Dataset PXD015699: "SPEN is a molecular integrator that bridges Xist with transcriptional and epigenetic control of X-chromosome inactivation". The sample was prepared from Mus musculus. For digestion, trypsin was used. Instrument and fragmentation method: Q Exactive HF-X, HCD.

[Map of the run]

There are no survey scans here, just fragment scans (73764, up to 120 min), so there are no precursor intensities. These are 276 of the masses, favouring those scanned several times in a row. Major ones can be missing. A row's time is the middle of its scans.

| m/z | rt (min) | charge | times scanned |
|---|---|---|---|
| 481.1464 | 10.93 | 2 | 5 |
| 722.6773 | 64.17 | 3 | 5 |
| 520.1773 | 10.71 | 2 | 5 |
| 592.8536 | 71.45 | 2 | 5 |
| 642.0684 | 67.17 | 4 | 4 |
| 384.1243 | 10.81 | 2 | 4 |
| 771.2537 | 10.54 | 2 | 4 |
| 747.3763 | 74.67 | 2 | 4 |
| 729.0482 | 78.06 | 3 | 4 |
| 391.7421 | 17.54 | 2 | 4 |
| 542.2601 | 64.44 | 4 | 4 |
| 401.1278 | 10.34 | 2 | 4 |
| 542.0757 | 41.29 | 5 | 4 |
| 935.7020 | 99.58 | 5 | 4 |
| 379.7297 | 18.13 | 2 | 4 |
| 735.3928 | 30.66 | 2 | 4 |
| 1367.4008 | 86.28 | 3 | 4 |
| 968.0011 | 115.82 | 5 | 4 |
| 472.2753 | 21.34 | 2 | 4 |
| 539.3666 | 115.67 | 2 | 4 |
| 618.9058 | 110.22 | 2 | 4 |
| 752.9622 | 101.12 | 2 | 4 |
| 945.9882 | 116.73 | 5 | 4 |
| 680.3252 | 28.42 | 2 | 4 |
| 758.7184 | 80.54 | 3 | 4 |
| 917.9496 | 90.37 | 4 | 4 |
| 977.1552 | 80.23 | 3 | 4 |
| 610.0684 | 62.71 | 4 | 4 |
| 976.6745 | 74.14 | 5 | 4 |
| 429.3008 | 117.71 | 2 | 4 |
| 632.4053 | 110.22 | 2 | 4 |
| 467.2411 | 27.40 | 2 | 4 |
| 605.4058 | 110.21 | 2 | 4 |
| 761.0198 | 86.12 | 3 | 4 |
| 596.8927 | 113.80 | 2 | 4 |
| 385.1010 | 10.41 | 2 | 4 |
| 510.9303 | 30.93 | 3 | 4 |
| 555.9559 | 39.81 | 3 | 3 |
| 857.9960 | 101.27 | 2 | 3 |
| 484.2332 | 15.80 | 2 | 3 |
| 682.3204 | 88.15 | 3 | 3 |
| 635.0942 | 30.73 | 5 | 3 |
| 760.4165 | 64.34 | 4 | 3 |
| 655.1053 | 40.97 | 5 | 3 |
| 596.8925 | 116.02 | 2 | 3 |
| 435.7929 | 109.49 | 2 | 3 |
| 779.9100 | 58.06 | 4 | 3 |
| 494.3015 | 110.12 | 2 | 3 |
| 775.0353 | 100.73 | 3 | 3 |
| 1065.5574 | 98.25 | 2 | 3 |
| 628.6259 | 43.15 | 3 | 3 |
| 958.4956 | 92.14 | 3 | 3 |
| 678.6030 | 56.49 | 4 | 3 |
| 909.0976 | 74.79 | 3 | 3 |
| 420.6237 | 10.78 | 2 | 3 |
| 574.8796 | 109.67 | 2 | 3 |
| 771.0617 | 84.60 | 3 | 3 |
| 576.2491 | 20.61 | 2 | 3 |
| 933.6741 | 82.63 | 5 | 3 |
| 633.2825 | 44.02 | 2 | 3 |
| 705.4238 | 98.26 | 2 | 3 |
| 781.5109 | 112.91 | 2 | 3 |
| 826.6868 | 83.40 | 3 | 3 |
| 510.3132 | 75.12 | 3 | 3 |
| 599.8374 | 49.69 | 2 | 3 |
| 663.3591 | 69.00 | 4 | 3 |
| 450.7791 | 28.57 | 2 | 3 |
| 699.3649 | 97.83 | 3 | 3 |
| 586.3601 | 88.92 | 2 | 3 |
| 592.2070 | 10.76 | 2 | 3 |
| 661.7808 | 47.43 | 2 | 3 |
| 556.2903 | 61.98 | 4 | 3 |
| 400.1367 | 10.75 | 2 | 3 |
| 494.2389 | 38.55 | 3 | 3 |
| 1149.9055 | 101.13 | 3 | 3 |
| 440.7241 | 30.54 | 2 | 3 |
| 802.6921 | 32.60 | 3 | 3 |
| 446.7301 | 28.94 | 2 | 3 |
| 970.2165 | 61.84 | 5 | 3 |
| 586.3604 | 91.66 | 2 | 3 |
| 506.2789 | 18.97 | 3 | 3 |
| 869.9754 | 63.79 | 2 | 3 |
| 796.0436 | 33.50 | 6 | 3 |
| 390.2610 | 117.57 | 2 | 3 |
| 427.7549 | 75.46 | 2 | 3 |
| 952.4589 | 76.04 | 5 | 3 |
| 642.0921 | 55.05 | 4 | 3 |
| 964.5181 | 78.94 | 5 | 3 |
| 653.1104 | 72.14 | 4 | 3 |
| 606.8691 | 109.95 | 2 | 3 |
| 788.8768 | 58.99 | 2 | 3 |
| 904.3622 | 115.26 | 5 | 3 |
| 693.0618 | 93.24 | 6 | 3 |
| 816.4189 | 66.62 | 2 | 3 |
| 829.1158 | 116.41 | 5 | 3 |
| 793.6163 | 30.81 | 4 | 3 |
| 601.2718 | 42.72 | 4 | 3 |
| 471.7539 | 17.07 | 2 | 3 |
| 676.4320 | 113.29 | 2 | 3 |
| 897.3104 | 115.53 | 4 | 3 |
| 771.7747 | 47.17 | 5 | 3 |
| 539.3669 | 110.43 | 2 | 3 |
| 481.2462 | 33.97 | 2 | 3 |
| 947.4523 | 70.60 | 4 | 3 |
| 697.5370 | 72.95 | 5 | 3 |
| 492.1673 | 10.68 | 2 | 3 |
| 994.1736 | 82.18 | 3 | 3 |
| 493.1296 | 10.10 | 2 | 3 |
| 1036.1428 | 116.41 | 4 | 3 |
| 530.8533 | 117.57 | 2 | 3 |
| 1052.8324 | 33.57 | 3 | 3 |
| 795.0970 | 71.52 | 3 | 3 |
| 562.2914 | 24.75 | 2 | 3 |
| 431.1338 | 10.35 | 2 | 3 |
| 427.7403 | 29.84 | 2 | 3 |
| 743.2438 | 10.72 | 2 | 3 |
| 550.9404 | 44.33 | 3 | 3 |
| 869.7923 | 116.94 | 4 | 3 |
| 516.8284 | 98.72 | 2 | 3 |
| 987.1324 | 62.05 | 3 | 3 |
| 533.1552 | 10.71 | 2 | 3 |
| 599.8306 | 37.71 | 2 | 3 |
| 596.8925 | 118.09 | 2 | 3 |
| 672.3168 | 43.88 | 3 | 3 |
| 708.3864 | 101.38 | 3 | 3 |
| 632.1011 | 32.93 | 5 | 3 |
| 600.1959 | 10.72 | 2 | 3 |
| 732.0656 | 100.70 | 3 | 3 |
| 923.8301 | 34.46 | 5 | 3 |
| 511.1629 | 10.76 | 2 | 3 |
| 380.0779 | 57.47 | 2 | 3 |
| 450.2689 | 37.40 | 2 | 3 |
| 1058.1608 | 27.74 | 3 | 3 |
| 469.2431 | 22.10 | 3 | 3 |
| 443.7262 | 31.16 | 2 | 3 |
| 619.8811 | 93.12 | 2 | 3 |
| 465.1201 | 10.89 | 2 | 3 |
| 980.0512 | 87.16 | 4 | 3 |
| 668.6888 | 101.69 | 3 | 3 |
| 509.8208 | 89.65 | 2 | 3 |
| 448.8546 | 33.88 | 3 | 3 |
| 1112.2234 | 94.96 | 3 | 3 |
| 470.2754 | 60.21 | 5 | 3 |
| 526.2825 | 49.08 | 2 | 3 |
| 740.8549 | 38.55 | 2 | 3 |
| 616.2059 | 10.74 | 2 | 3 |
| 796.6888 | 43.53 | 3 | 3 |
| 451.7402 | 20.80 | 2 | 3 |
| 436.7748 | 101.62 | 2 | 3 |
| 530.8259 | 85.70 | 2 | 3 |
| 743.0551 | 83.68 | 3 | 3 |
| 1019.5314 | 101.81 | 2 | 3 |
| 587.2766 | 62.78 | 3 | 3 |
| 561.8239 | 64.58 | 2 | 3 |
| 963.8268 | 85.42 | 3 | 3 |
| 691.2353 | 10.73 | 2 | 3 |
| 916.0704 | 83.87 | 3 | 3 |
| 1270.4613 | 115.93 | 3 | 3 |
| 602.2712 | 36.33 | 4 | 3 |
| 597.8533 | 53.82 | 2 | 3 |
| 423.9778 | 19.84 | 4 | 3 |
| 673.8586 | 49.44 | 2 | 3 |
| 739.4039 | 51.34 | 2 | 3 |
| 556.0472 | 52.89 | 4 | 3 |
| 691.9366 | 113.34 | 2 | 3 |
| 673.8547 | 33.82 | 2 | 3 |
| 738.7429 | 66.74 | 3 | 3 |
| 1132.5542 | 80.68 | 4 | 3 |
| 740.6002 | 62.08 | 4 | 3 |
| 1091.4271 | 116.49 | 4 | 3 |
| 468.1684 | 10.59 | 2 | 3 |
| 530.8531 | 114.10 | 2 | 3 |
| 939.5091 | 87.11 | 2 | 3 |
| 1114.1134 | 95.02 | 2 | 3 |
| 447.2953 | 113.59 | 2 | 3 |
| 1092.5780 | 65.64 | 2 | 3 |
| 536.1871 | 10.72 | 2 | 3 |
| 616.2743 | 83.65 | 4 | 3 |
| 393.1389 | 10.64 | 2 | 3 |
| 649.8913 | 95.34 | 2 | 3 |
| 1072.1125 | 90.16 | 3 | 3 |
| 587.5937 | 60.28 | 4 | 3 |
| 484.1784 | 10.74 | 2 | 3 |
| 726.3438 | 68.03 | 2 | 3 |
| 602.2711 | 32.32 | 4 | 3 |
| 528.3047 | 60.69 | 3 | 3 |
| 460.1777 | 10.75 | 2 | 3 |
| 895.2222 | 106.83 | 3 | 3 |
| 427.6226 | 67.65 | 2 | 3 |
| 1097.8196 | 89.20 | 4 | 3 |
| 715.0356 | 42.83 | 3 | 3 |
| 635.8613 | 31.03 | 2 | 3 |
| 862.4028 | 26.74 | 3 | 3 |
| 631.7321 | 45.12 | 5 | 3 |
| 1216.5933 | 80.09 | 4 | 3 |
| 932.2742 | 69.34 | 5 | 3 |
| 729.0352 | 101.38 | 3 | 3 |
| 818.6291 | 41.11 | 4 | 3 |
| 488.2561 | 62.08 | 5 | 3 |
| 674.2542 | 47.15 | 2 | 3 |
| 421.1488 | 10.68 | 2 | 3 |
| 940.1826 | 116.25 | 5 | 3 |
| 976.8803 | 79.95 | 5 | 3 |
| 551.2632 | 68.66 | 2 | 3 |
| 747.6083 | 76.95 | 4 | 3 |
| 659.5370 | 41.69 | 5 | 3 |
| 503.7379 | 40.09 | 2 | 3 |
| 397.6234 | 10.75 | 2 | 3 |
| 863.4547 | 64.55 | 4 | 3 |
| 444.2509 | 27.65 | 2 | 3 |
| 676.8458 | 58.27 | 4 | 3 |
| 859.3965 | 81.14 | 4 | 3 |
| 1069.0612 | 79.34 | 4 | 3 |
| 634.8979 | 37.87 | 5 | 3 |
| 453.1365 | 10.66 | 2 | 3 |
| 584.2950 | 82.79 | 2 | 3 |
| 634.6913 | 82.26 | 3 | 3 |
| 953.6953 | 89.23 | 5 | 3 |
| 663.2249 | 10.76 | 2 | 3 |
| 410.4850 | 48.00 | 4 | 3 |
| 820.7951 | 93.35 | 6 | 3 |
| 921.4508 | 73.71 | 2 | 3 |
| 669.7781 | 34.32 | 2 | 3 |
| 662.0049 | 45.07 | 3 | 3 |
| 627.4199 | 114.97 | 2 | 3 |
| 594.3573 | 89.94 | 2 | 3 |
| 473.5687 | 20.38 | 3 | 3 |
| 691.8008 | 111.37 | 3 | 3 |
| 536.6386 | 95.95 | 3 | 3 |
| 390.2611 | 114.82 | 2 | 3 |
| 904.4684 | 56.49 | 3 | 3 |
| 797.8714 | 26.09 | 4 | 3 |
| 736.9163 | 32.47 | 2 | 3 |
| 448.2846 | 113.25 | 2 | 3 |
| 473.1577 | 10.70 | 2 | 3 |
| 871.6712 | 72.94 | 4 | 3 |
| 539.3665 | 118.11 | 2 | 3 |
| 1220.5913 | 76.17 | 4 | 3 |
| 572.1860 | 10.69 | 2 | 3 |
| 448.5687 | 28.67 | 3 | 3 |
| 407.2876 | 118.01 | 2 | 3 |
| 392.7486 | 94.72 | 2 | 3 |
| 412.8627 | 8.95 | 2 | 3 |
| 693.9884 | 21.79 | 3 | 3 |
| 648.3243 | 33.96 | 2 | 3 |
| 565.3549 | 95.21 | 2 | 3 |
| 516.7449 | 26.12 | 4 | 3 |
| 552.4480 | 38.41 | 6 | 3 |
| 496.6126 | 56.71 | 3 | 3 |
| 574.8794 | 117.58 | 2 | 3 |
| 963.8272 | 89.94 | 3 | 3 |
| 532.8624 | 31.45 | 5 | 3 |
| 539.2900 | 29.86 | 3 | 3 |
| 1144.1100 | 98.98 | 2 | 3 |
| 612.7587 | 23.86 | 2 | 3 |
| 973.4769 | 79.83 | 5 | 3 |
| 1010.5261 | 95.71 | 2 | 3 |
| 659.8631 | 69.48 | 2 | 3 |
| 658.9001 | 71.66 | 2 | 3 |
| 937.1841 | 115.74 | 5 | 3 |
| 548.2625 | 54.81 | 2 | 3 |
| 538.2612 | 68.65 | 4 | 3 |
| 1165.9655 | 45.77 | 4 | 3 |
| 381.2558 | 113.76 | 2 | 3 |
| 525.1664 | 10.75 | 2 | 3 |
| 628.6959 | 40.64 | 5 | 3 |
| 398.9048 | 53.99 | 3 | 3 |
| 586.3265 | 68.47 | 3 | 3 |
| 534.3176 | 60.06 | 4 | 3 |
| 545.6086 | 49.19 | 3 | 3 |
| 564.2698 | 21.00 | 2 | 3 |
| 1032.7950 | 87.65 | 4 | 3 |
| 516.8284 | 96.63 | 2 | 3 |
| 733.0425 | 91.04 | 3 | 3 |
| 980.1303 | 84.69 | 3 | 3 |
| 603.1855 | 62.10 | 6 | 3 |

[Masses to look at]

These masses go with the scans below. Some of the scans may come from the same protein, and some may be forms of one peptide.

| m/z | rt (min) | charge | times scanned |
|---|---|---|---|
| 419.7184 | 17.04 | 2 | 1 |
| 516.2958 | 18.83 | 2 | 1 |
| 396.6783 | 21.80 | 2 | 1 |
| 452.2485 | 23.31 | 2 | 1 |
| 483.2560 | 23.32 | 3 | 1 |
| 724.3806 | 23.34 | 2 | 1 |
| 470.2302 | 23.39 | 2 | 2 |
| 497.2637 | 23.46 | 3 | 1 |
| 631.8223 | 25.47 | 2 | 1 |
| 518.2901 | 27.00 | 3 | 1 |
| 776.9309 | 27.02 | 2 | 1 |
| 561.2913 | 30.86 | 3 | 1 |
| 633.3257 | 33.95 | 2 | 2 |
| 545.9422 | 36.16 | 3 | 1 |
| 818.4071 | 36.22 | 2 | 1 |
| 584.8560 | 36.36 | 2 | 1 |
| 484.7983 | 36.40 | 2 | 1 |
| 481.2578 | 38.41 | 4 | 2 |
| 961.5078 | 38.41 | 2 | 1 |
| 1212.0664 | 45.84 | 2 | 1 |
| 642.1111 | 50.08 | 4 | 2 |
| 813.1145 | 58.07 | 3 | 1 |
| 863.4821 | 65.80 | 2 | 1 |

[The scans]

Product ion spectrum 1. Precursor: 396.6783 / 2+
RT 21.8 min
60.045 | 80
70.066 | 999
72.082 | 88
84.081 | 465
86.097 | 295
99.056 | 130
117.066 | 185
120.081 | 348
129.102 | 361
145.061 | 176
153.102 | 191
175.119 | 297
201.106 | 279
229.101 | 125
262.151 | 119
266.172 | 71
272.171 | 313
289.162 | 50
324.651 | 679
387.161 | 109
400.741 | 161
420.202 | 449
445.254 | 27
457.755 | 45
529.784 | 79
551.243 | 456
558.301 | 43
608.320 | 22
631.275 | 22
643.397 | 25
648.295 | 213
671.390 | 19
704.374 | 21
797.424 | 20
Explained peaks: 175.119 (y(1) +R) | 289.162 (y(2) +N) | 420.202 (y(3) +M) | 551.243 (y(4) +M) | 648.295 (y(5) +P) | 324.651 (y(5)++) | 145.061 (b(2) +GS) | 631.275 (y(5)-NH3) | 117.066 (a(2)) | 201.106 (internal PM-CO) | 229.101 (internal PM) | 60.045 (Imm-S) | 70.066 (Imm-P)
First choice: GSPMMNR
How sure: 99%

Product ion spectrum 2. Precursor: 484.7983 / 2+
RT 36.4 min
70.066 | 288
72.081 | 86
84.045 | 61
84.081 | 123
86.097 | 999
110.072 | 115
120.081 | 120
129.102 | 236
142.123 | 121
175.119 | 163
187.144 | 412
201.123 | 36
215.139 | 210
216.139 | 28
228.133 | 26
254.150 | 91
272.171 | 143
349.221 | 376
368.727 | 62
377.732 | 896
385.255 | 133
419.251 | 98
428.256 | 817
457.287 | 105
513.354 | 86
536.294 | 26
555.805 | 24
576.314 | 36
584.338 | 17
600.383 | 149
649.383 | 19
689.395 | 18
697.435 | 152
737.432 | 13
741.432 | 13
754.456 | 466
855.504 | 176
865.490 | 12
Explained peaks: 175.119 (y(1) +R) | 272.171 (y(2) +P) | 385.255 (y(3) +L) | 513.354 (y(4) +K) | 600.383 (y(5) +S) | 754.456 (y(7) +GP) | 377.732 (y(7)++) | 855.504 (y(8) +T) | 428.256 (y(8)++) | 215.139 (b(2) +IT) | 584.338 (b(6)) | 737.432 (y(7)-NH3) | 368.727 (y(7)-H2O++) | 419.251 (y(8)-H2O++) | 254.150 (b(3)-H2O) | 187.144 (a(2)) | 70.066 (Imm-P) | 84.081 (Imm-K-NH3) | 86.097 (Imm-L/I)
First choice: ITGPSKLPR
How sure: 99%

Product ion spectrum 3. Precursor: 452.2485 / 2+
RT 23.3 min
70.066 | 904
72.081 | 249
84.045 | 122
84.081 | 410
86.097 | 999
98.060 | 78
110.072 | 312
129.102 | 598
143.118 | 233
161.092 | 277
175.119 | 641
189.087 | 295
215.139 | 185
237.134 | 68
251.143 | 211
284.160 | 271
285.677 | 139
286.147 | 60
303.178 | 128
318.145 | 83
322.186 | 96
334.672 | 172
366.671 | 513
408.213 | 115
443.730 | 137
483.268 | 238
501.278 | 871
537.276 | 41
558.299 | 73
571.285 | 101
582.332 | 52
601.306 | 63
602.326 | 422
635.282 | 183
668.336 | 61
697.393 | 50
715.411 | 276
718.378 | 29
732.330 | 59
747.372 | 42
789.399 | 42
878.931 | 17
Explained peaks: 175.119 (y(1) +R) | 303.178 (y(2) +Q) | 501.278 (y(4) +PT) | 251.143 (y(4)++) | 602.326 (y(5) +T) | 715.411 (y(6) +L) | 189.087 (b(2) +ST) | 483.268 (y(4)-H2O) | 697.393 (y(6)-H2O) | 284.160 (b(3)-H2O) | 161.092 (a(2)) | 215.139 (internal TL) | 70.066 (Imm-P) | 84.045 (Imm-Q-NH3) | 86.097 (Imm-L/I)
First choice: STLTPTQR
How sure: 99%

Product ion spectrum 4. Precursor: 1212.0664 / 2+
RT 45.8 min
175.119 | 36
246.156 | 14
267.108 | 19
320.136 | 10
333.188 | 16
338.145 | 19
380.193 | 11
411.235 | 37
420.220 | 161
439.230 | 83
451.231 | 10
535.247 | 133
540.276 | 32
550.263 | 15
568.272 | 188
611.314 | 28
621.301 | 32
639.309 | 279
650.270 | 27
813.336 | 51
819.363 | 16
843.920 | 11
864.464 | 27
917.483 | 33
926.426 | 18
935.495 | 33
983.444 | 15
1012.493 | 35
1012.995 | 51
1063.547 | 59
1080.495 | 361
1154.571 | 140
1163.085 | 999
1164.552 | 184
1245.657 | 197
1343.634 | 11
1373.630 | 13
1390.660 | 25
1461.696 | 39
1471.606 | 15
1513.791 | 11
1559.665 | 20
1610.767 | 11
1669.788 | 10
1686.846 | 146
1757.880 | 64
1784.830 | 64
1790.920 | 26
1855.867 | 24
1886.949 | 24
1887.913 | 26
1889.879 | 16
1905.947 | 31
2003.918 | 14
Explained peaks: 175.119 (y(1) +R) | 246.156 (y(2) +A) | 333.188 (y(3) +S) | 420.220 (y(4) +S) | 535.247 (y(5) +D) | 650.270 (y(6) +D) | 813.336 (y(7) +Y) | 926.426 (y(8) +L) | 983.444 (y(9) +G) | 1080.495 (y(10) +P) | 1559.665 (y(14)) | 1784.830 (y(16) +PK) | 1855.867 (y(17) +A) | 439.230 (b(4)) | 568.272 (b(5) +E) | 639.309 (b(6) +A) | 864.464 (b(8) +PK) | 935.495 (b(9) +A) | 1063.547 (b(10) +Q) | 1343.634 (b(12) +LS[Phospho]) | 2003.918 (b(18)) | 1390.660 (y(13)-H3PO4) | 1471.606 (y(13)-NH3) | 1461.696 (y(14)-H3PO4) | 1686.846 (y(16)-H3PO4) | 843.920 (y(16)-H3PO4++) | 1757.880 (y(17)-H3PO4) | 1012.493 (y(19)-H3PO4++) | 550.263 (b(5)-H2O) | 621.301 (b(6)-H2O) | 917.483 (b(9)-H2O) | 1245.657 (b(12)-H3PO4) | 1790.920 (b(17)-H3PO4) | 1905.947 (b(18)-H3PO4) | 411.235 (a(4)) | 540.276 (a(5)) | 611.314 (a(6)) | 1163.085 (parent-H3PO4++) | 267.108 (internal HE) | 320.136 (internal HEA-H2O) | 338.145 (internal HEA) | 380.193 (internal LHE) | 451.231 (internal LHEA) | 1012.995 (y(19)-H3PO4++ M+1)
First choice: STLHEAPKAQLS[Phospho]PGLYDDSSAR
How sure: 98%

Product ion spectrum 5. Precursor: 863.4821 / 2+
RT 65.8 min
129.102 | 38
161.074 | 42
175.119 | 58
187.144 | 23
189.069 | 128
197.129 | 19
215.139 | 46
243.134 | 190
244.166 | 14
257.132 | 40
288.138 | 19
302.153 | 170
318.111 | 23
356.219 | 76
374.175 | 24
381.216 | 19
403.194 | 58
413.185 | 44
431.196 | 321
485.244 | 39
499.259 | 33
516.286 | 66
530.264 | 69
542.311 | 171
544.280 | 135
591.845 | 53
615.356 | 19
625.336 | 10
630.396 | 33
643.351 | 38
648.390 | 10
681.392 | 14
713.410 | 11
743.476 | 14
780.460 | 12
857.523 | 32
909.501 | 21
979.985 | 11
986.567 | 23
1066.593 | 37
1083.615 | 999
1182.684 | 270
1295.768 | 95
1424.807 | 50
Explained peaks: 175.119 (y(1) +R) | 630.396 (y(5)) | 743.476 (y(6) +I) | 857.523 (y(7) +N) | 986.567 (y(8) +E) | 1083.615 (y(9) +P) | 542.311 (y(9)++) | 1182.684 (y(10) +V) | 591.845 (y(10)++) | 1295.768 (y(11) +I) | 648.390 (y(11)++) | 1424.807 (y(12) +E) | 189.069 (b(2) +GM) | 302.153 (b(3) +L) | 431.196 (b(4) +E) | 544.280 (b(5) +I) | 643.351 (b(6) +V) | 1066.593 (y(9)-NH3) | 413.185 (b(4)-H2O) | 625.336 (b(6)-H2O) | 161.074 (a(2)) | 516.286 (a(5)) | 615.356 (a(6)) | 197.129 (internal VP) | 215.139 (internal LE-CO) | 243.134 (internal LE) | 356.219 (internal LEI) | 374.175 (internal MLE) | 681.392 (internal PENIKV)
First choice: GMLEIVPENIKVVER
How sure: 99%

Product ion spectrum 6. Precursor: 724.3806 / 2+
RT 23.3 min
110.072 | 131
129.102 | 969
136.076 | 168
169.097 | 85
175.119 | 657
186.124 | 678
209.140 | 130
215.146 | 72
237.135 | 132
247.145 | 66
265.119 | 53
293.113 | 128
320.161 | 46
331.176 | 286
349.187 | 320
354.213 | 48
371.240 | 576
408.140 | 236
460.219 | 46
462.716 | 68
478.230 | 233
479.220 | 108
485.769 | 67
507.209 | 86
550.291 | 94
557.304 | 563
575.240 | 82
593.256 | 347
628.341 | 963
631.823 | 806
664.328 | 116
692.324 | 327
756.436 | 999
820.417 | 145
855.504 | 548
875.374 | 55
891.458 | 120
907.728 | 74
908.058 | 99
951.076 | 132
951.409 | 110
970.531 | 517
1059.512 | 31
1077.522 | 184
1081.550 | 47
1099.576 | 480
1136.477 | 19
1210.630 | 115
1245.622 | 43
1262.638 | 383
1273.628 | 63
Explained peaks: 175.119 (y(1) +R) | 371.240 (y(3) +PV) | 557.304 (y(5) +GE) | 628.341 (y(6) +A) | 756.436 (y(7) +K) | 855.504 (y(8) +V) | 970.531 (y(9) +D) | 485.769 (y(9)++) | 1099.576 (y(10) +E) | 550.291 (y(10)++) | 1262.638 (y(11) +Y) | 631.823 (y(11)++) | 186.124 (b(2) +GK) | 349.187 (b(3) +Y) | 478.230 (b(4) +E) | 593.256 (b(5) +D) | 692.324 (b(6) +V) | 820.417 (b(7) +K) | 891.458 (b(8) +A) | 1077.522 (b(10) +GE) | 354.213 (y(3)-NH3) | 1245.622 (y(11)-NH3) | 169.097 (b(2)-NH3) | 331.176 (b(3)-H2O) | 460.219 (b(4)-H2O) | 1059.512 (b(10)-H2O) | 664.328 (a(6)) | 265.119 (internal YE-CO) | 293.113 (internal YE) | 408.140 (internal YED) | 507.209 (internal YEDV) | 136.076 (Imm-Y)
First choice: GKYEDVKAGEPVR
How sure: 99%

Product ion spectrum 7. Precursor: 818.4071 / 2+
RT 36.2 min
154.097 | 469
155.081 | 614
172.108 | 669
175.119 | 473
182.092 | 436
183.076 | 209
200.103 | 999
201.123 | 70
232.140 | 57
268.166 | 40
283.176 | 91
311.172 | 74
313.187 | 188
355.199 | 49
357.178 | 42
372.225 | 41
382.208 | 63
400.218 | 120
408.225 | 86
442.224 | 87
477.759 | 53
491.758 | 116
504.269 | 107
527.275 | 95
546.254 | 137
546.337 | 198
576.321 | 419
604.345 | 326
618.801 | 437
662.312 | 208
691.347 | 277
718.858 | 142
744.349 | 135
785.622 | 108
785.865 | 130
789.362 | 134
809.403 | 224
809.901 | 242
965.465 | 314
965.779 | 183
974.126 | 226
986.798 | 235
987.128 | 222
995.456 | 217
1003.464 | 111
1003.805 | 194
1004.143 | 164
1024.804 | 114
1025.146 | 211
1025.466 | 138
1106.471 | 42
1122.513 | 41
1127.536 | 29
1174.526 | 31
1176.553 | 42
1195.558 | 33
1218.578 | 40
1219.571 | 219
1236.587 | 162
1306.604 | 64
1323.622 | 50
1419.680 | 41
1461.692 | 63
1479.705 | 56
Explained peaks: 175.119 (y(1) +R) | 576.321 (y(5)) | 691.347 (y(6) +D) | 1236.587 (y(11)) | 618.801 (y(11)++) | 1323.622 (y(12) +S) | 662.312 (y(12)++) | 718.858 (y(13)++ +L) | 200.103 (b(2) +AQ) | 313.187 (b(3) +L) | 400.218 (b(4) +S) | 1461.692 (b(14)) | 1122.513 (y(10)-NH3) | 1218.578 (y(11)-H2O) | 1219.571 (y(11)-NH3) | 1306.604 (y(12)-NH3) | 1419.680 (y(13)-NH3) | 182.092 (b(2)-H2O) | 183.076 (b(2)-NH3) | 382.208 (b(4)-H2O) | 172.108 (a(2)) | 372.225 (a(4)) | 809.403 (parent-H2O++) | 809.901 (parent-NH3++) | 155.081 (internal PG) | 201.123 (internal LS) | 268.166 (internal PGL) | 355.199 (internal LSPG) | 546.254 (internal PGLYD)
First choice: AQLSPGLYDDSSARR
How sure: 90%

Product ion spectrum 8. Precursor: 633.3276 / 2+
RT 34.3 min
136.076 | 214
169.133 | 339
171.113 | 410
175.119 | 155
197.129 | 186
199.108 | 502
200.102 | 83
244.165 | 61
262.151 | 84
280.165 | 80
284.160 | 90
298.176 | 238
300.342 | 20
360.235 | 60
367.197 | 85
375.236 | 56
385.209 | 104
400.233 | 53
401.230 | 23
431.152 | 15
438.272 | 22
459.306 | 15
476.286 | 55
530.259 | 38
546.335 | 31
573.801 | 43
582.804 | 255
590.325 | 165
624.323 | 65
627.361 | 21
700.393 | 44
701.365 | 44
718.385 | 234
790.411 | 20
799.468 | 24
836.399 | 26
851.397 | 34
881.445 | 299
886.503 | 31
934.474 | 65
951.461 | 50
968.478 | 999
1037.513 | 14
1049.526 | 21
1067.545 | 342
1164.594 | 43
Explained peaks: 175.119 (y(1) +R) | 262.151 (y(2) +S) | 375.236 (y(3) +I) | 476.286 (y(4) +T) | 590.325 (y(5) +N) | 718.385 (y(6) +Q) | 881.445 (y(7) +Y) | 968.478 (y(8) +S) | 1067.545 (y(9) +V) | 1164.594 (y(10) +P) | 582.804 (y(10)++) | 199.108 (b(2) +TP) | 298.176 (b(3) +V) | 385.209 (b(4) +S) | 951.461 (y(8)-NH3) | 573.801 (y(10)-H2O++) | 280.165 (b(3)-H2O) | 367.197 (b(4)-H2O) | 530.259 (b(5)-H2O) | 171.113 (a(2)) | 624.323 (parent-H2O++) | 169.133 (internal PV-CO) | 197.129 (internal PV) | 284.160 (internal PVS) | 136.076 (Imm-Y)
First choice: TPVSYQNTISR
How sure: 99%

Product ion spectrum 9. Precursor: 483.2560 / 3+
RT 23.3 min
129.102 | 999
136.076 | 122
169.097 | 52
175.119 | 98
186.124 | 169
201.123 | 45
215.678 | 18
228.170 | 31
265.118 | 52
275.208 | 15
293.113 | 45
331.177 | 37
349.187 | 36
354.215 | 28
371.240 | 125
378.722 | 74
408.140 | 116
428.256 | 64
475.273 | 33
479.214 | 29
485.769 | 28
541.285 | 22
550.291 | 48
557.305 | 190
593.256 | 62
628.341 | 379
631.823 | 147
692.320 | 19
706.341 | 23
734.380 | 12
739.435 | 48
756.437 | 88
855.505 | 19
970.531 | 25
The same neutral mass as scan 6, in a different charge state and at about the same time. Recurring here: that scan's y(5), y(6), y(7), y(8), y(9), y(9)++, y(10)++ and y(11)++.
Explained peaks: 175.119 (y(1) +R) | 371.240 (y(3) +PV) | 557.305 (y(5) +GE) | 628.341 (y(6) +A) | 756.437 (y(7) +K) | 378.722 (y(7)++) | 855.505 (y(8) +V) | 428.256 (y(8)++) | 970.531 (y(9) +D) | 485.769 (y(9)++) | 550.291 (y(10)++ +E) | 631.823 (y(11)++ +Y) | 186.124 (b(2) +GK) | 349.187 (b(3) +Y) | 593.256 (b(5) +ED) | 692.320 (b(6) +V) | 354.215 (y(3)-NH3) | 541.285 (y(10)-H2O++) | 169.097 (b(2)-NH3) | 331.177 (b(3)-H2O) | 228.170 (internal VK) | 265.118 (internal YE-CO) | 293.113 (internal YE) | 408.140 (internal YED) | 136.076 (Imm-Y)
First choice: GKYEDVKAGEPVR
How sure: 99%

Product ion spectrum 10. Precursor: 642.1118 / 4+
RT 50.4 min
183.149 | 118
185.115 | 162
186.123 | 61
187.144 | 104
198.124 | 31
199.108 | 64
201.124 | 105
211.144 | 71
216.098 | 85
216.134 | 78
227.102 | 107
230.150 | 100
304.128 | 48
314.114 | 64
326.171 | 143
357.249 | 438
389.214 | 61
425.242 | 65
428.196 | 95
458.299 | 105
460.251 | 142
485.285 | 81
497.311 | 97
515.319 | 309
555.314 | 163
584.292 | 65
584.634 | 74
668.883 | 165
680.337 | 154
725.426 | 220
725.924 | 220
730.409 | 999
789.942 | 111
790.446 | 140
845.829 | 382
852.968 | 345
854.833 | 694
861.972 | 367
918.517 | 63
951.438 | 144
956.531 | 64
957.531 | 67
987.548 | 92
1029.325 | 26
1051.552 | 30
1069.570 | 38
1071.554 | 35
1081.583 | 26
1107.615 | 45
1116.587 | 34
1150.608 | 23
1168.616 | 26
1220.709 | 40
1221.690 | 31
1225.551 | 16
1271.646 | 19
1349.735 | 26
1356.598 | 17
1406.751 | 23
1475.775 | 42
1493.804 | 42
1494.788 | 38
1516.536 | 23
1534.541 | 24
Explained peaks: 357.249 (y(3) +PIK) | 458.299 (y(4) +T) | 515.319 (y(5) +G) | 730.409 (y(7) +SQ) | 987.548 (y(10) +GSI) | 1116.587 (y(11) +E) | 956.531 (y(18)++) | 230.150 (b(2) +KT) | 555.314 (b(5) +PEV) | 668.883 (b(12)++) | 725.426 (b(13)++ +I) | 789.942 (b(14)++ +E) | 861.972 (b(16)++ +GS) | 918.517 (b(17)++ +I) | 497.311 (y(5)-H2O) | 852.968 (b(16)-H2O++) | 183.149 (internal PI-CO) | 199.108 (internal TP) | 201.124 (internal SI) | 211.144 (internal PI) | 216.098 (internal QS) | 227.102 (internal PE) | 326.171 (internal PEV) | 425.242 (internal PEVV) | 725.924 (b(13)++ M+1) | 790.446 (b(14)++ M+1)
First choice: KTPEVVQSTRPIIEGSISQGTPIK
How sure: 90%

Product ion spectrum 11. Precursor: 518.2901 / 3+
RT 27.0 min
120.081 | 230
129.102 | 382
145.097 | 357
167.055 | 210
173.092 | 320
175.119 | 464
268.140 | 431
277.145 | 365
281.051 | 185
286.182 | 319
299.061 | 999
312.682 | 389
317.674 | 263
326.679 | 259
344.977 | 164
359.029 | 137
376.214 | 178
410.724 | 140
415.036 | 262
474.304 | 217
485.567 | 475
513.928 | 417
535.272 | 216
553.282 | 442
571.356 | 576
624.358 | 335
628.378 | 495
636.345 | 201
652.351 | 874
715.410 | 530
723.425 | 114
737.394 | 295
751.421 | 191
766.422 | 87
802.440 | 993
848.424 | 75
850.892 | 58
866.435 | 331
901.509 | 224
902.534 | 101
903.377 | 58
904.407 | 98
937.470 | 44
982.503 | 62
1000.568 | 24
Explained peaks: 175.119 (y(1) +R) | 474.304 (y(4) +SVL) | 571.356 (y(5) +P) | 286.182 (y(5)++) | 628.378 (y(6) +G) | 715.410 (y(7) +S) | 802.440 (y(8) +S) | 901.509 (y(9) +V) | 553.282 (b(5)) | 277.145 (b(5)++) | 652.351 (b(6) +V) | 326.679 (b(6)++) | 751.421 (b(7) +V) | 376.214 (b(7)++) | 982.503 (b(10) +SSG) | 535.272 (b(5)-H2O) | 268.140 (b(5)-H2O++) | 317.674 (b(6)-H2O++) | 410.724 (b(8)-H2O++) | 624.358 (a(6)) | 723.425 (a(7))
First choice: ARHTSVVSSGPSVLR
How sure: 99%

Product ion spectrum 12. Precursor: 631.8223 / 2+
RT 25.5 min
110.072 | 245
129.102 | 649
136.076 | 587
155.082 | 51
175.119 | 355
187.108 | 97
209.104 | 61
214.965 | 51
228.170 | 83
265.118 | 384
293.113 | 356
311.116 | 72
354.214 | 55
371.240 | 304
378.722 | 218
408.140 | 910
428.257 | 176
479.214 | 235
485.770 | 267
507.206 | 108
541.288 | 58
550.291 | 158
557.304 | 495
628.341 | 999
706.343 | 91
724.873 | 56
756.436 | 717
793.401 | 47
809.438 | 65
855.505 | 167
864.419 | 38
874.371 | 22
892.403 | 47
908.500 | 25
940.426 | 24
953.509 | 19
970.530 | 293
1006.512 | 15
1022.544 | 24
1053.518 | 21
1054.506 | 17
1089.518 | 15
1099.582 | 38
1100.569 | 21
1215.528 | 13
Relative to scan 9, this peptide measures about 185.12 Da lighter. Shared peaks include that scan's y(6), y(7), y(7)++, y(8), y(8)++, y(9), y(9)++ and y(10)++. Moved by the same mass: scan 9's b(5) to 408.140 (b(3) here), b(6) to 507.206 (b(4) here).
Explained peaks: 175.119 (y(1) +R) | 371.240 (y(3) +PV) | 557.304 (y(5) +GE) | 628.341 (y(6) +A) | 756.436 (y(7) +K) | 378.722 (y(7)++) | 855.505 (y(8) +V) | 428.257 (y(8)++) | 970.530 (y(9) +D) | 485.770 (y(9)++) | 1099.582 (y(10) +E) | 550.291 (y(10)++) | 293.113 (b(2) +YE) | 408.140 (b(3) +D) | 507.206 (b(4) +V) | 706.343 (b(6) +KA) | 892.403 (b(8) +GE) | 354.214 (y(3)-NH3) | 953.509 (y(9)-NH3) | 541.288 (y(10)-H2O++) | 265.118 (a(2)) | 479.214 (a(4)) | 228.170 (internal VK) | 136.076 (Imm-Y)
First choice: YEDVKAGEPVR
How sure: 99%

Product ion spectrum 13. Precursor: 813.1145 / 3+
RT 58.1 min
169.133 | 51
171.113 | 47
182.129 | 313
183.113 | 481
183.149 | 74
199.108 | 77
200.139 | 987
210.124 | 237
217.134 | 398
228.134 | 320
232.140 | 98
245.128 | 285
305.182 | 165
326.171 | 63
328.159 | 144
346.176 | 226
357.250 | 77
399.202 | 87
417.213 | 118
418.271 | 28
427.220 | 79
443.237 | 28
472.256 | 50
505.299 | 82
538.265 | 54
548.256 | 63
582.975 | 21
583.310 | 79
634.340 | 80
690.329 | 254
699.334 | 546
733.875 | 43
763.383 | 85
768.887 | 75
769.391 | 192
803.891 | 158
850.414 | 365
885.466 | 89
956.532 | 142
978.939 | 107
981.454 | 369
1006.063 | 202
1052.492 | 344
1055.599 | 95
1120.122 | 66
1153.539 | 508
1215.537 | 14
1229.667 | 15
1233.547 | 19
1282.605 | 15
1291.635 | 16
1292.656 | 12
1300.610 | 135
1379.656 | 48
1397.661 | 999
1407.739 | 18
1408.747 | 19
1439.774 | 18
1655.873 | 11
Against scan 10, the neutral mass is about 128.10 Da lighter. Recurring here: that scan's y(3) and y(18)++. Moved by the same mass: that scan's b(5) to 427.220 (b(4) here).
Explained peaks: 357.250 (y(3) +PIK) | 1229.667 (y(12)) | 956.532 (y(18)++) | 1006.063 (y(19)++ +V) | 1055.599 (y(20)++ +V) | 1120.122 (y(21)++ +E) | 199.108 (b(2) +TP) | 427.220 (b(4) +EV) | 171.113 (a(2))
First choice: TPEVVQSTRPIIEGSISQGTPIK
How sure: 90%

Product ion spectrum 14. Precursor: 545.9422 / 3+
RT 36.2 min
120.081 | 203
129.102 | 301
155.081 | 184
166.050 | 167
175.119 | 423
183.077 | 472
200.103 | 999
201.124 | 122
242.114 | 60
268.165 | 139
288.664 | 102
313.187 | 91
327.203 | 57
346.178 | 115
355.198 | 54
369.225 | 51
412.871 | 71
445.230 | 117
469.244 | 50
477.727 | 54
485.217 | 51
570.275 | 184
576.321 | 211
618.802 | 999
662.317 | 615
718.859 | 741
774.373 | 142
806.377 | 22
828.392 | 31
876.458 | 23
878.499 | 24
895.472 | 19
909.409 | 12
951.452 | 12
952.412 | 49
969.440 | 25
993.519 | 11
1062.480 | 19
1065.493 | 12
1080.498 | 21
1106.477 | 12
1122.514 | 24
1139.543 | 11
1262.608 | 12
Same neutral mass as scan 7, at another charge and at about the same time. Shared peaks include scan 7's b(2), b(3), y(1), y(5), y(11)++, y(12)++ and y(13)++.
Explained peaks: 175.119 (y(1) +R) | 576.321 (y(5)) | 288.664 (y(5)++) | 346.178 (y(6)++ +D) | 806.377 (y(7) +D) | 969.440 (y(8) +Y) | 1139.543 (y(10) +GL) | 570.275 (y(10)++) | 618.802 (y(11)++ +P) | 662.317 (y(12)++ +S) | 718.859 (y(13)++ +L) | 200.103 (b(2) +AQ) | 313.187 (b(3) +L) | 952.412 (y(8)-NH3) | 1065.493 (y(9)-NH3) | 1122.514 (y(10)-NH3) | 774.373 (y(14)-NH3++) | 183.077 (b(2)-NH3) | 155.081 (internal PG) | 201.124 (internal LS) | 242.114 (internal SPG) | 268.165 (internal PGL) | 355.198 (internal LSPG)
First choice: AQLSPGLYDDSSARR
How sure: 99%

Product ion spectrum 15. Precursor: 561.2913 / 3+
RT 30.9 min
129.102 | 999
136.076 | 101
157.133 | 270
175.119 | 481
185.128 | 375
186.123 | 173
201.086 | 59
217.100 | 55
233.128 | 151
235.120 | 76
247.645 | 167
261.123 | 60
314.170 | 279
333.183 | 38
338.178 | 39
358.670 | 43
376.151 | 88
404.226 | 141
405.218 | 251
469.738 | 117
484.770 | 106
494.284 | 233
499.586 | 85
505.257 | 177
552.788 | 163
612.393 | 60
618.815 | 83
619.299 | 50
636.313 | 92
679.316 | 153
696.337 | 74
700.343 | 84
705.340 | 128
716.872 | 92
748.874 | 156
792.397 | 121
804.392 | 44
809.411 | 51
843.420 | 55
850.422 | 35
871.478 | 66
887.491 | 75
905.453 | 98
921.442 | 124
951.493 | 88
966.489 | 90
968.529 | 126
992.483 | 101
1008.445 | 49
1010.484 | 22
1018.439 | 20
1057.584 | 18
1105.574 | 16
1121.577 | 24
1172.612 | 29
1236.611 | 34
Explained peaks: 175.119 (y(1) +R) | 636.313 (y(5)) | 951.493 (y(8) +TTI) | 1121.577 (y(10) +GI) | 1236.611 (y(11) +D) | 618.815 (y(11)++) | 700.343 (y(12)++ +Y) | 748.874 (y(13)++ +P) | 499.586 (y(13)+++) | 186.123 (b(2) +GK) | 887.491 (y(8)-CH4SO) | 552.788 (y(10)-NH3++) | 716.872 (b(13)-H2O++) | 376.151 (internal PYD) | 136.076 (Imm-Y)
First choice: GKPYDGITTIKEM[Oxidation]GR
How sure: 99%

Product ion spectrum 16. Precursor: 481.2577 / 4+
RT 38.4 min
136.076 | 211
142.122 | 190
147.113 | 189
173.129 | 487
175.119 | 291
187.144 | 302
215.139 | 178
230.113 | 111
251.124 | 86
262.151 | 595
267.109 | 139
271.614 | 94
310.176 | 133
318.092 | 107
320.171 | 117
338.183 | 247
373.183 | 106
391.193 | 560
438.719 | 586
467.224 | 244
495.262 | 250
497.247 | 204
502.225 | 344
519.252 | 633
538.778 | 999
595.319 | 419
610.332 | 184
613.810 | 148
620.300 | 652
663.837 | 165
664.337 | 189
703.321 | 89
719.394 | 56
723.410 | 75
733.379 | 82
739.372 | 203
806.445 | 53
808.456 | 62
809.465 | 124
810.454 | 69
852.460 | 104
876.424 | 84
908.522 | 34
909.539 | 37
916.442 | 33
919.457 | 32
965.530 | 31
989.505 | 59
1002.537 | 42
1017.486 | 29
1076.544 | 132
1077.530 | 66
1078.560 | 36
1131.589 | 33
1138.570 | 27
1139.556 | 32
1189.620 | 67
Explained peaks: 175.119 (y(1) +R) | 262.151 (y(2) +S) | 391.193 (y(3) +E) | 519.252 (y(4) +Q) | 620.300 (y(5) +T) | 733.379 (y(6) +L) | 338.183 (b(3) +SIH) | 467.224 (b(4) +E) | 1076.544 (b(9)) | 538.778 (b(9)++) | 595.319 (b(10)++ +I) | 373.183 (y(3)-H2O) | 502.225 (y(4)-NH3) | 251.124 (y(4)-H2O++) | 719.394 (y(12)-H2O++) | 320.171 (b(3)-H2O) | 173.129 (a(2)) | 187.144 (internal LT-CO) | 215.139 (internal LT) | 230.113 (internal TQ) | 267.109 (internal HE) | 497.247 (internal PRQD) | 610.332 (internal PRQDI) | 723.410 (internal PRQDIL)
First choice: SIHEIPRQDILTQESR
How sure: 99%

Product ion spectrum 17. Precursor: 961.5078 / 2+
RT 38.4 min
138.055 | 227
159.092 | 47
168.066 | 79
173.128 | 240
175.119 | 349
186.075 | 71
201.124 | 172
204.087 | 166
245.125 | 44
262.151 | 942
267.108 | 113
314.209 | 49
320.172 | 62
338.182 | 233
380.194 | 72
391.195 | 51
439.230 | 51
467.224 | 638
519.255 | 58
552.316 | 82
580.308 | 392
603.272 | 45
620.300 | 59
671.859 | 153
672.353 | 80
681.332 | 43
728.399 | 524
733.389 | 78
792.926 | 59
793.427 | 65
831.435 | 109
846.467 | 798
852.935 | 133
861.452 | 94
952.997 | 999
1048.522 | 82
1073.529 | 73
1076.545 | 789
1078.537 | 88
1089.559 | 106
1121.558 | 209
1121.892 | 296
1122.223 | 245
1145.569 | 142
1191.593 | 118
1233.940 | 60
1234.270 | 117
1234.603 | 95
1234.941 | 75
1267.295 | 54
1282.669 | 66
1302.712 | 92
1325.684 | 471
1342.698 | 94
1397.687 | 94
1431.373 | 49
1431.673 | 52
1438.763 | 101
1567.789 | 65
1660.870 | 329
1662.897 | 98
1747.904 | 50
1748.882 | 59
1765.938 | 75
The same neutral mass as scan 16, at another charge and at about the same time. Shared peaks include that scan's b(4), b(9), y(1), y(2), y(3), y(4), y(5) and y(6).
Explained peaks: 175.119 (y(1) +R) | 262.151 (y(2) +S) | 391.195 (y(3) +E) | 519.255 (y(4) +Q) | 620.300 (y(5) +T) | 733.389 (y(6) +L) | 846.467 (y(7) +I) | 1089.559 (y(9) +QD) | 1342.698 (y(11) +PR) | 671.859 (y(11)++) | 728.399 (y(12)++ +I) | 792.926 (y(13)++ +E) | 861.452 (y(14)++ +H) | 201.124 (b(2) +SI) | 338.182 (b(3) +H) | 467.224 (b(4) +E) | 580.308 (b(5) +I) | 1076.545 (b(9)) | 1302.712 (b(11) +IL) | 1660.870 (b(14) +TQE) | 1747.904 (b(15) +S) | 245.125 (y(2)-NH3) | 603.272 (y(5)-NH3) | 1325.684 (y(11)-NH3) | 1438.763 (y(12)-NH3) | 1567.789 (y(13)-NH3) | 852.935 (y(14)-NH3++) | 320.172 (b(3)-H2O) | 173.128 (a(2)) | 439.230 (a(4)) | 552.316 (a(5)) | 952.997 (parent-NH3++) | 267.108 (internal HE) | 380.194 (internal IHE) | 793.427 (y(13)++ M+1)
First choice: SIHEIPRQDILTQESR
How sure: 99%

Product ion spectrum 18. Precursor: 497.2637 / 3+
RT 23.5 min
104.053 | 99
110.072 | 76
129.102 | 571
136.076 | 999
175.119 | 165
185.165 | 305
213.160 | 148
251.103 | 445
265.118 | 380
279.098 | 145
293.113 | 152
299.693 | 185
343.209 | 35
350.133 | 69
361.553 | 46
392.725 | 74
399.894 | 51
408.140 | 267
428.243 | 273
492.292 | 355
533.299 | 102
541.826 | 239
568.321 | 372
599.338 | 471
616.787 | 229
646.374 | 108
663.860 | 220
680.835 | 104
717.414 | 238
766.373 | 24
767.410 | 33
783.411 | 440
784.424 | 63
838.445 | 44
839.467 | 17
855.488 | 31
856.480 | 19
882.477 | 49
Against scan 12, the neutral mass is about 227.14 Da heavier. The peaks in common include that scan's b(2), b(3) and y(1). Moved by the same mass, divided by the ion's charge: that scan's y(6) to 855.488 (y(8) here), y(7)++ to 492.292 (y(9)++ here), y(8)++ to 541.826 (y(10)++ here), y(9)++ to 599.338 (y(11)++ here), y(10)++ to 663.860 (y(12)++ here).
Explained peaks: 175.119 (y(1) +R) | 299.693 (y(5)++) | 392.725 (y(7)++ +GE) | 855.488 (y(8) +A) | 428.243 (y(8)++) | 492.292 (y(9)++ +K) | 541.826 (y(10)++ +V) | 361.553 (y(10)+++) | 599.338 (y(11)++ +D) | 399.894 (y(11)+++) | 663.860 (y(12)++ +E) | 293.113 (b(2) +YE) | 408.140 (b(3) +D) | 767.410 (y(7)-NH3) | 265.118 (a(2)) | 136.076 (Imm-Y)
First choice: YEDVKAGEPVRAR
How sure: 99%

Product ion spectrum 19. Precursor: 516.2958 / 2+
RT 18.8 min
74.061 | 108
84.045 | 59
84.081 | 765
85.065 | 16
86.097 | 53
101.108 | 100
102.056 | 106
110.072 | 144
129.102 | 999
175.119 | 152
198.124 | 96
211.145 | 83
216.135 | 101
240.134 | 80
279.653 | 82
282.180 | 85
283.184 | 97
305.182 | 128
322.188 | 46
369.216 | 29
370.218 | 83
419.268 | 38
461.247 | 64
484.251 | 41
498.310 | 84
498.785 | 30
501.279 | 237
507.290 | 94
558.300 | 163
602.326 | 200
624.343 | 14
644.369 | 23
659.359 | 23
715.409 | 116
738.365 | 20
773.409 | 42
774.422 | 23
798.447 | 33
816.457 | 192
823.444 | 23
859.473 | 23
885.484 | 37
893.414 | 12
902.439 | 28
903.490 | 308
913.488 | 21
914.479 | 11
Compared with scan 3, the neutral mass is about 128.09 Da heavier. Recurring here: that scan's y(1), y(4), y(5) and y(6).
Explained peaks: 175.119 (y(1) +R) | 501.279 (y(4) +PTQ) | 602.326 (y(5) +T) | 715.409 (y(6) +L) | 816.457 (y(7) +T) | 903.490 (y(8) +S) | 216.135 (b(2) +KS) | 484.251 (y(4)-NH3) | 798.447 (y(7)-H2O) | 885.484 (y(8)-H2O) | 198.124 (b(2)-H2O) | 101.108 (a(1)) | 507.290 (parent-H2O++) | 74.061 (Imm-T) | 84.045 (Imm-Q-NH3) | 84.081 (Imm-K-NH3) | 86.097 (Imm-L/I)
First choice: KSTLTPTQR
How sure: 99%

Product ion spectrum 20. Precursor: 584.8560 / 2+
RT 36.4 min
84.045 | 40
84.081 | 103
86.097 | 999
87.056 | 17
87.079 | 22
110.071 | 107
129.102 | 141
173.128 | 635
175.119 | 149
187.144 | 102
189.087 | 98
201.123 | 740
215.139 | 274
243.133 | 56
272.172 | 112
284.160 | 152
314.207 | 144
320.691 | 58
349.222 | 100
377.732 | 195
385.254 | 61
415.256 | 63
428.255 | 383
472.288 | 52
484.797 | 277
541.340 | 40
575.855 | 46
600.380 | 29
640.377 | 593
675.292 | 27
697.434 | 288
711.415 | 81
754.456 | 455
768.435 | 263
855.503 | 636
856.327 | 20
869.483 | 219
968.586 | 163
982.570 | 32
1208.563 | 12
Compared with scan 2, this peptide measures about 200.12 Da heavier. The peaks in common include scan 2's y(1), y(2), y(3), y(5), y(7), y(7)++, y(8) and y(8)++. Moved by the same mass: scan 2's b(2) to 415.256 (b(4) here).
Explained peaks: 175.119 (y(1) +R) | 272.172 (y(2) +P) | 385.254 (y(3) +L) | 600.380 (y(5) +SK) | 697.434 (y(6) +P) | 349.222 (y(6)++) | 754.456 (y(7) +G) | 377.732 (y(7)++) | 855.503 (y(8) +T) | 428.255 (y(8)++) | 968.586 (y(9) +I) | 484.797 (y(9)++) | 541.340 (y(10)++ +L) | 201.123 (b(2) +SL) | 314.207 (b(3) +I) | 415.256 (b(4) +T) | 173.128 (a(2)) | 575.855 (parent-H2O++) | 187.144 (internal IT-CO) | 215.139 (internal IT) | 84.081 (Imm-K-NH3) | 86.097 (Imm-L/I)
First choice: SLITGPSKLPR
How sure: 99%
Probable second peptide in the scan: STLTGAPAPTVR (2+), giving 189.087 (b(2)) | 472.288 (y(4)) | 640.377 (y(6)) | 711.415 (y(7)) | 768.435 (y(8)) | 869.483 (y(9)) | 982.570 (y(10))

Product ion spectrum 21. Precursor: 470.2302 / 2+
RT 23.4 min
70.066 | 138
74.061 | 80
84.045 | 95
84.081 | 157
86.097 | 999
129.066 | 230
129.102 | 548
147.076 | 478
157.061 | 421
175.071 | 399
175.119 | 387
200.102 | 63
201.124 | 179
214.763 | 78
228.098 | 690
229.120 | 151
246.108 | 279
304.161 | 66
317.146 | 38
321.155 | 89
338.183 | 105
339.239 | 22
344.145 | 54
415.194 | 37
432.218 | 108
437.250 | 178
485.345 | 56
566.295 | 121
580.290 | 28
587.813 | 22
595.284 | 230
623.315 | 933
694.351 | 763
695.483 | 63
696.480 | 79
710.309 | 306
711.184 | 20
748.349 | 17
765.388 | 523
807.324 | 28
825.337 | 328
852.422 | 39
Explained peaks: 175.119 (y(1) +R) | 338.183 (y(2) +Y) | 437.250 (y(3) +V) | 566.295 (y(4) +E) | 623.315 (y(5) +G) | 694.351 (y(6) +A) | 765.388 (y(7) +A) | 852.422 (y(8) +S) | 175.071 (b(2) +SS) | 246.108 (b(3) +A) | 317.146 (b(4) +A) | 321.155 (y(2)-NH3) | 157.061 (b(2)-H2O) | 228.098 (b(3)-H2O) | 147.076 (a(2)) | 129.066 (internal AG) | 200.102 (internal AAG) | 201.124 (internal EV-CO) | 229.120 (internal EV) | 84.045 (Imm-E-H2O)
First choice: SSAAGEVYR
How sure: 99%

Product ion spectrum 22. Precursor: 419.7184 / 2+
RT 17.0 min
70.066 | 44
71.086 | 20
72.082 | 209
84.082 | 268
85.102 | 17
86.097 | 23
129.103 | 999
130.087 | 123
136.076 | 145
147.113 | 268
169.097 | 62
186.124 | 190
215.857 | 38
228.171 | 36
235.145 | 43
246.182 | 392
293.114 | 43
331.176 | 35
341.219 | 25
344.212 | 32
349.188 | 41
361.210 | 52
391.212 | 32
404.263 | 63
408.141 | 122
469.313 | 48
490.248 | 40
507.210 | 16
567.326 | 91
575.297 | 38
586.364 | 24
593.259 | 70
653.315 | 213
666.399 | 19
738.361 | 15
Compared with scan 9, the neutral mass is about 609.32 Da lighter. Recurring here: scan 9's b(2), b(3) and b(5). Moved by the same mass: scan 9's y(7) to 147.113 (y(1) here), y(8) to 246.182 (y(2) here), y(9) to 361.210 (y(3) here).
Explained peaks: 147.113 (y(1) +K) | 246.182 (y(2) +V) | 361.210 (y(3) +D) | 490.248 (y(4) +E) | 653.315 (y(5) +Y) | 391.212 (y(6)++ +K) | 186.124 (b(2) +GK) | 349.188 (b(3) +Y) | 593.259 (b(5) +ED) | 129.103 (y(1)-H2O) | 130.087 (y(1)-NH3) | 228.171 (y(2)-H2O) | 169.097 (b(2)-NH3) | 331.176 (b(3)-H2O) | 293.114 (internal YE) | 408.141 (internal YED) | 507.210 (internal YEDV) | 72.082 (Imm-V) | 84.082 (Imm-K-NH3) | 136.076 (Imm-Y)
First choice: GKYEDVK
How sure: 99%

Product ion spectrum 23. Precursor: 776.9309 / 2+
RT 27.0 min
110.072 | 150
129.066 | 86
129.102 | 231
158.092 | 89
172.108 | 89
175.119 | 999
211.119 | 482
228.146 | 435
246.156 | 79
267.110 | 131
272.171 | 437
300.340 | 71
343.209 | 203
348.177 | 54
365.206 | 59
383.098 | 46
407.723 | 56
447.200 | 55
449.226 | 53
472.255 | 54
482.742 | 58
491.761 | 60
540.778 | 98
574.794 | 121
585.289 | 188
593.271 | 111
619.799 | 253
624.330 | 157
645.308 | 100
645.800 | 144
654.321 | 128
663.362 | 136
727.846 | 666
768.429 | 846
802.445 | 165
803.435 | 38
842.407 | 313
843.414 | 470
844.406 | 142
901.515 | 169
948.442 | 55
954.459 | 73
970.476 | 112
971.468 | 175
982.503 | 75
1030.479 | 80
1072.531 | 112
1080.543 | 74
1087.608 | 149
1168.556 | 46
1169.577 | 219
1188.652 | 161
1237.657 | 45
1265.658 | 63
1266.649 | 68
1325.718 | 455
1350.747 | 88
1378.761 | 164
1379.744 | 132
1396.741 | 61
The same neutral mass as scan 11, in a different charge state and at about the same time. Shared peaks include scan 11's b(10), y(1), y(8) and y(9).
Explained peaks: 175.119 (y(1) +R) | 802.445 (y(8)) | 901.515 (y(9) +V) | 1087.608 (y(11) +SV) | 1188.652 (y(12) +T) | 1325.718 (y(13) +H) | 663.362 (y(13)++) | 228.146 (b(2) +AR) | 365.206 (b(3) +H) | 982.503 (b(10)) | 491.761 (b(10)++) | 1265.658 (b(13) +PSV) | 1378.761 (b(14) +L) | 158.092 (y(1)-NH3) | 211.119 (b(2)-NH3) | 348.177 (b(3)-NH3) | 449.226 (b(4)-NH3) | 482.742 (b(10)-H2O++) | 574.794 (b(12)-H2O++) | 624.330 (b(13)-H2O++) | 1350.747 (a(14)) | 768.429 (parent-NH3++) | 110.072 (Imm-H)
First choice: ARHTSVVSSGPSVLR
How sure: 99%

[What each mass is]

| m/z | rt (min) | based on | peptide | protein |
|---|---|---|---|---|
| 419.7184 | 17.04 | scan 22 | GKYEDVK | Ncor1 |
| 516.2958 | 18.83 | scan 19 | KSTLTPTQR | Ncor1 |
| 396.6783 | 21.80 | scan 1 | GSPMMNR | Ncor1 |
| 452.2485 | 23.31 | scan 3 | STLTPTQR | Ncor1 |
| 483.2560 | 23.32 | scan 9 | GKYEDVKAGEPVR | Ncor1 |
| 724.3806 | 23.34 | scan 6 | GKYEDVKAGEPVR | Ncor1 |
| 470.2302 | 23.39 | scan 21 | SSAAGEVYR | Ncor1 |
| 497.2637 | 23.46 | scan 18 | YEDVKAGEPVRAR | Ncor1 |
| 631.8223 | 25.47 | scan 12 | YEDVKAGEPVR | Ncor1 |
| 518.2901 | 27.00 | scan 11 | ARHTSVVSSGPSVLR | Ncor1 |
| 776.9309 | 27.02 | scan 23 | ARHTSVVSSGPSVLR | Ncor1 |
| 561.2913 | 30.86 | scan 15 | GKPYDGITTIKEM[Oxidation]GR | Ncor1 |
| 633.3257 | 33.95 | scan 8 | TPVSYQNTISR | Ncor1 |
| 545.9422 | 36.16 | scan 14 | AQLSPGLYDDSSARR | Ncor1 |
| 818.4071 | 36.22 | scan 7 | AQLSPGLYDDSSARR | Ncor1 |
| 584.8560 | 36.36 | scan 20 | SLITGPSKLPR | Ncor1 |
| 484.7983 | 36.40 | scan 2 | ITGPSKLPR | Ncor1 |
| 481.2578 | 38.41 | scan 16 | SIHEIPRQDILTQESR | Ncor1 |
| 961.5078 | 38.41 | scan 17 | SIHEIPRQDILTQESR | Ncor1 |
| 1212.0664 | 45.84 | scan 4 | STLHEAPKAQLS[Phospho]PGLYDDSSAR | Ncor1 |
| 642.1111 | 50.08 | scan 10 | KTPEVVQSTRPIIEGSISQGTPIK | Ncor1 |
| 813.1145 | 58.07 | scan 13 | TPEVVQSTRPIIEGSISQGTPIK | Ncor1 |
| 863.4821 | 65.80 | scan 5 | GMLEIVPENIKVVER | Ncor1 |

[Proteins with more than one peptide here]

- Scans 1, 2, 3, 4, 5, 6, 7, 8, 9, 10, 11, 12, 13, 14, 15, 16, 17, 18, 19, 20, 21, 22 and 23: 19 peptides of Nuclear receptor corepressor 1 (Ncor1, Q60974). These scans cover residues 1346-1400, 1416-1510, 1525-1533 and 1560-1568 of its 2453 residues.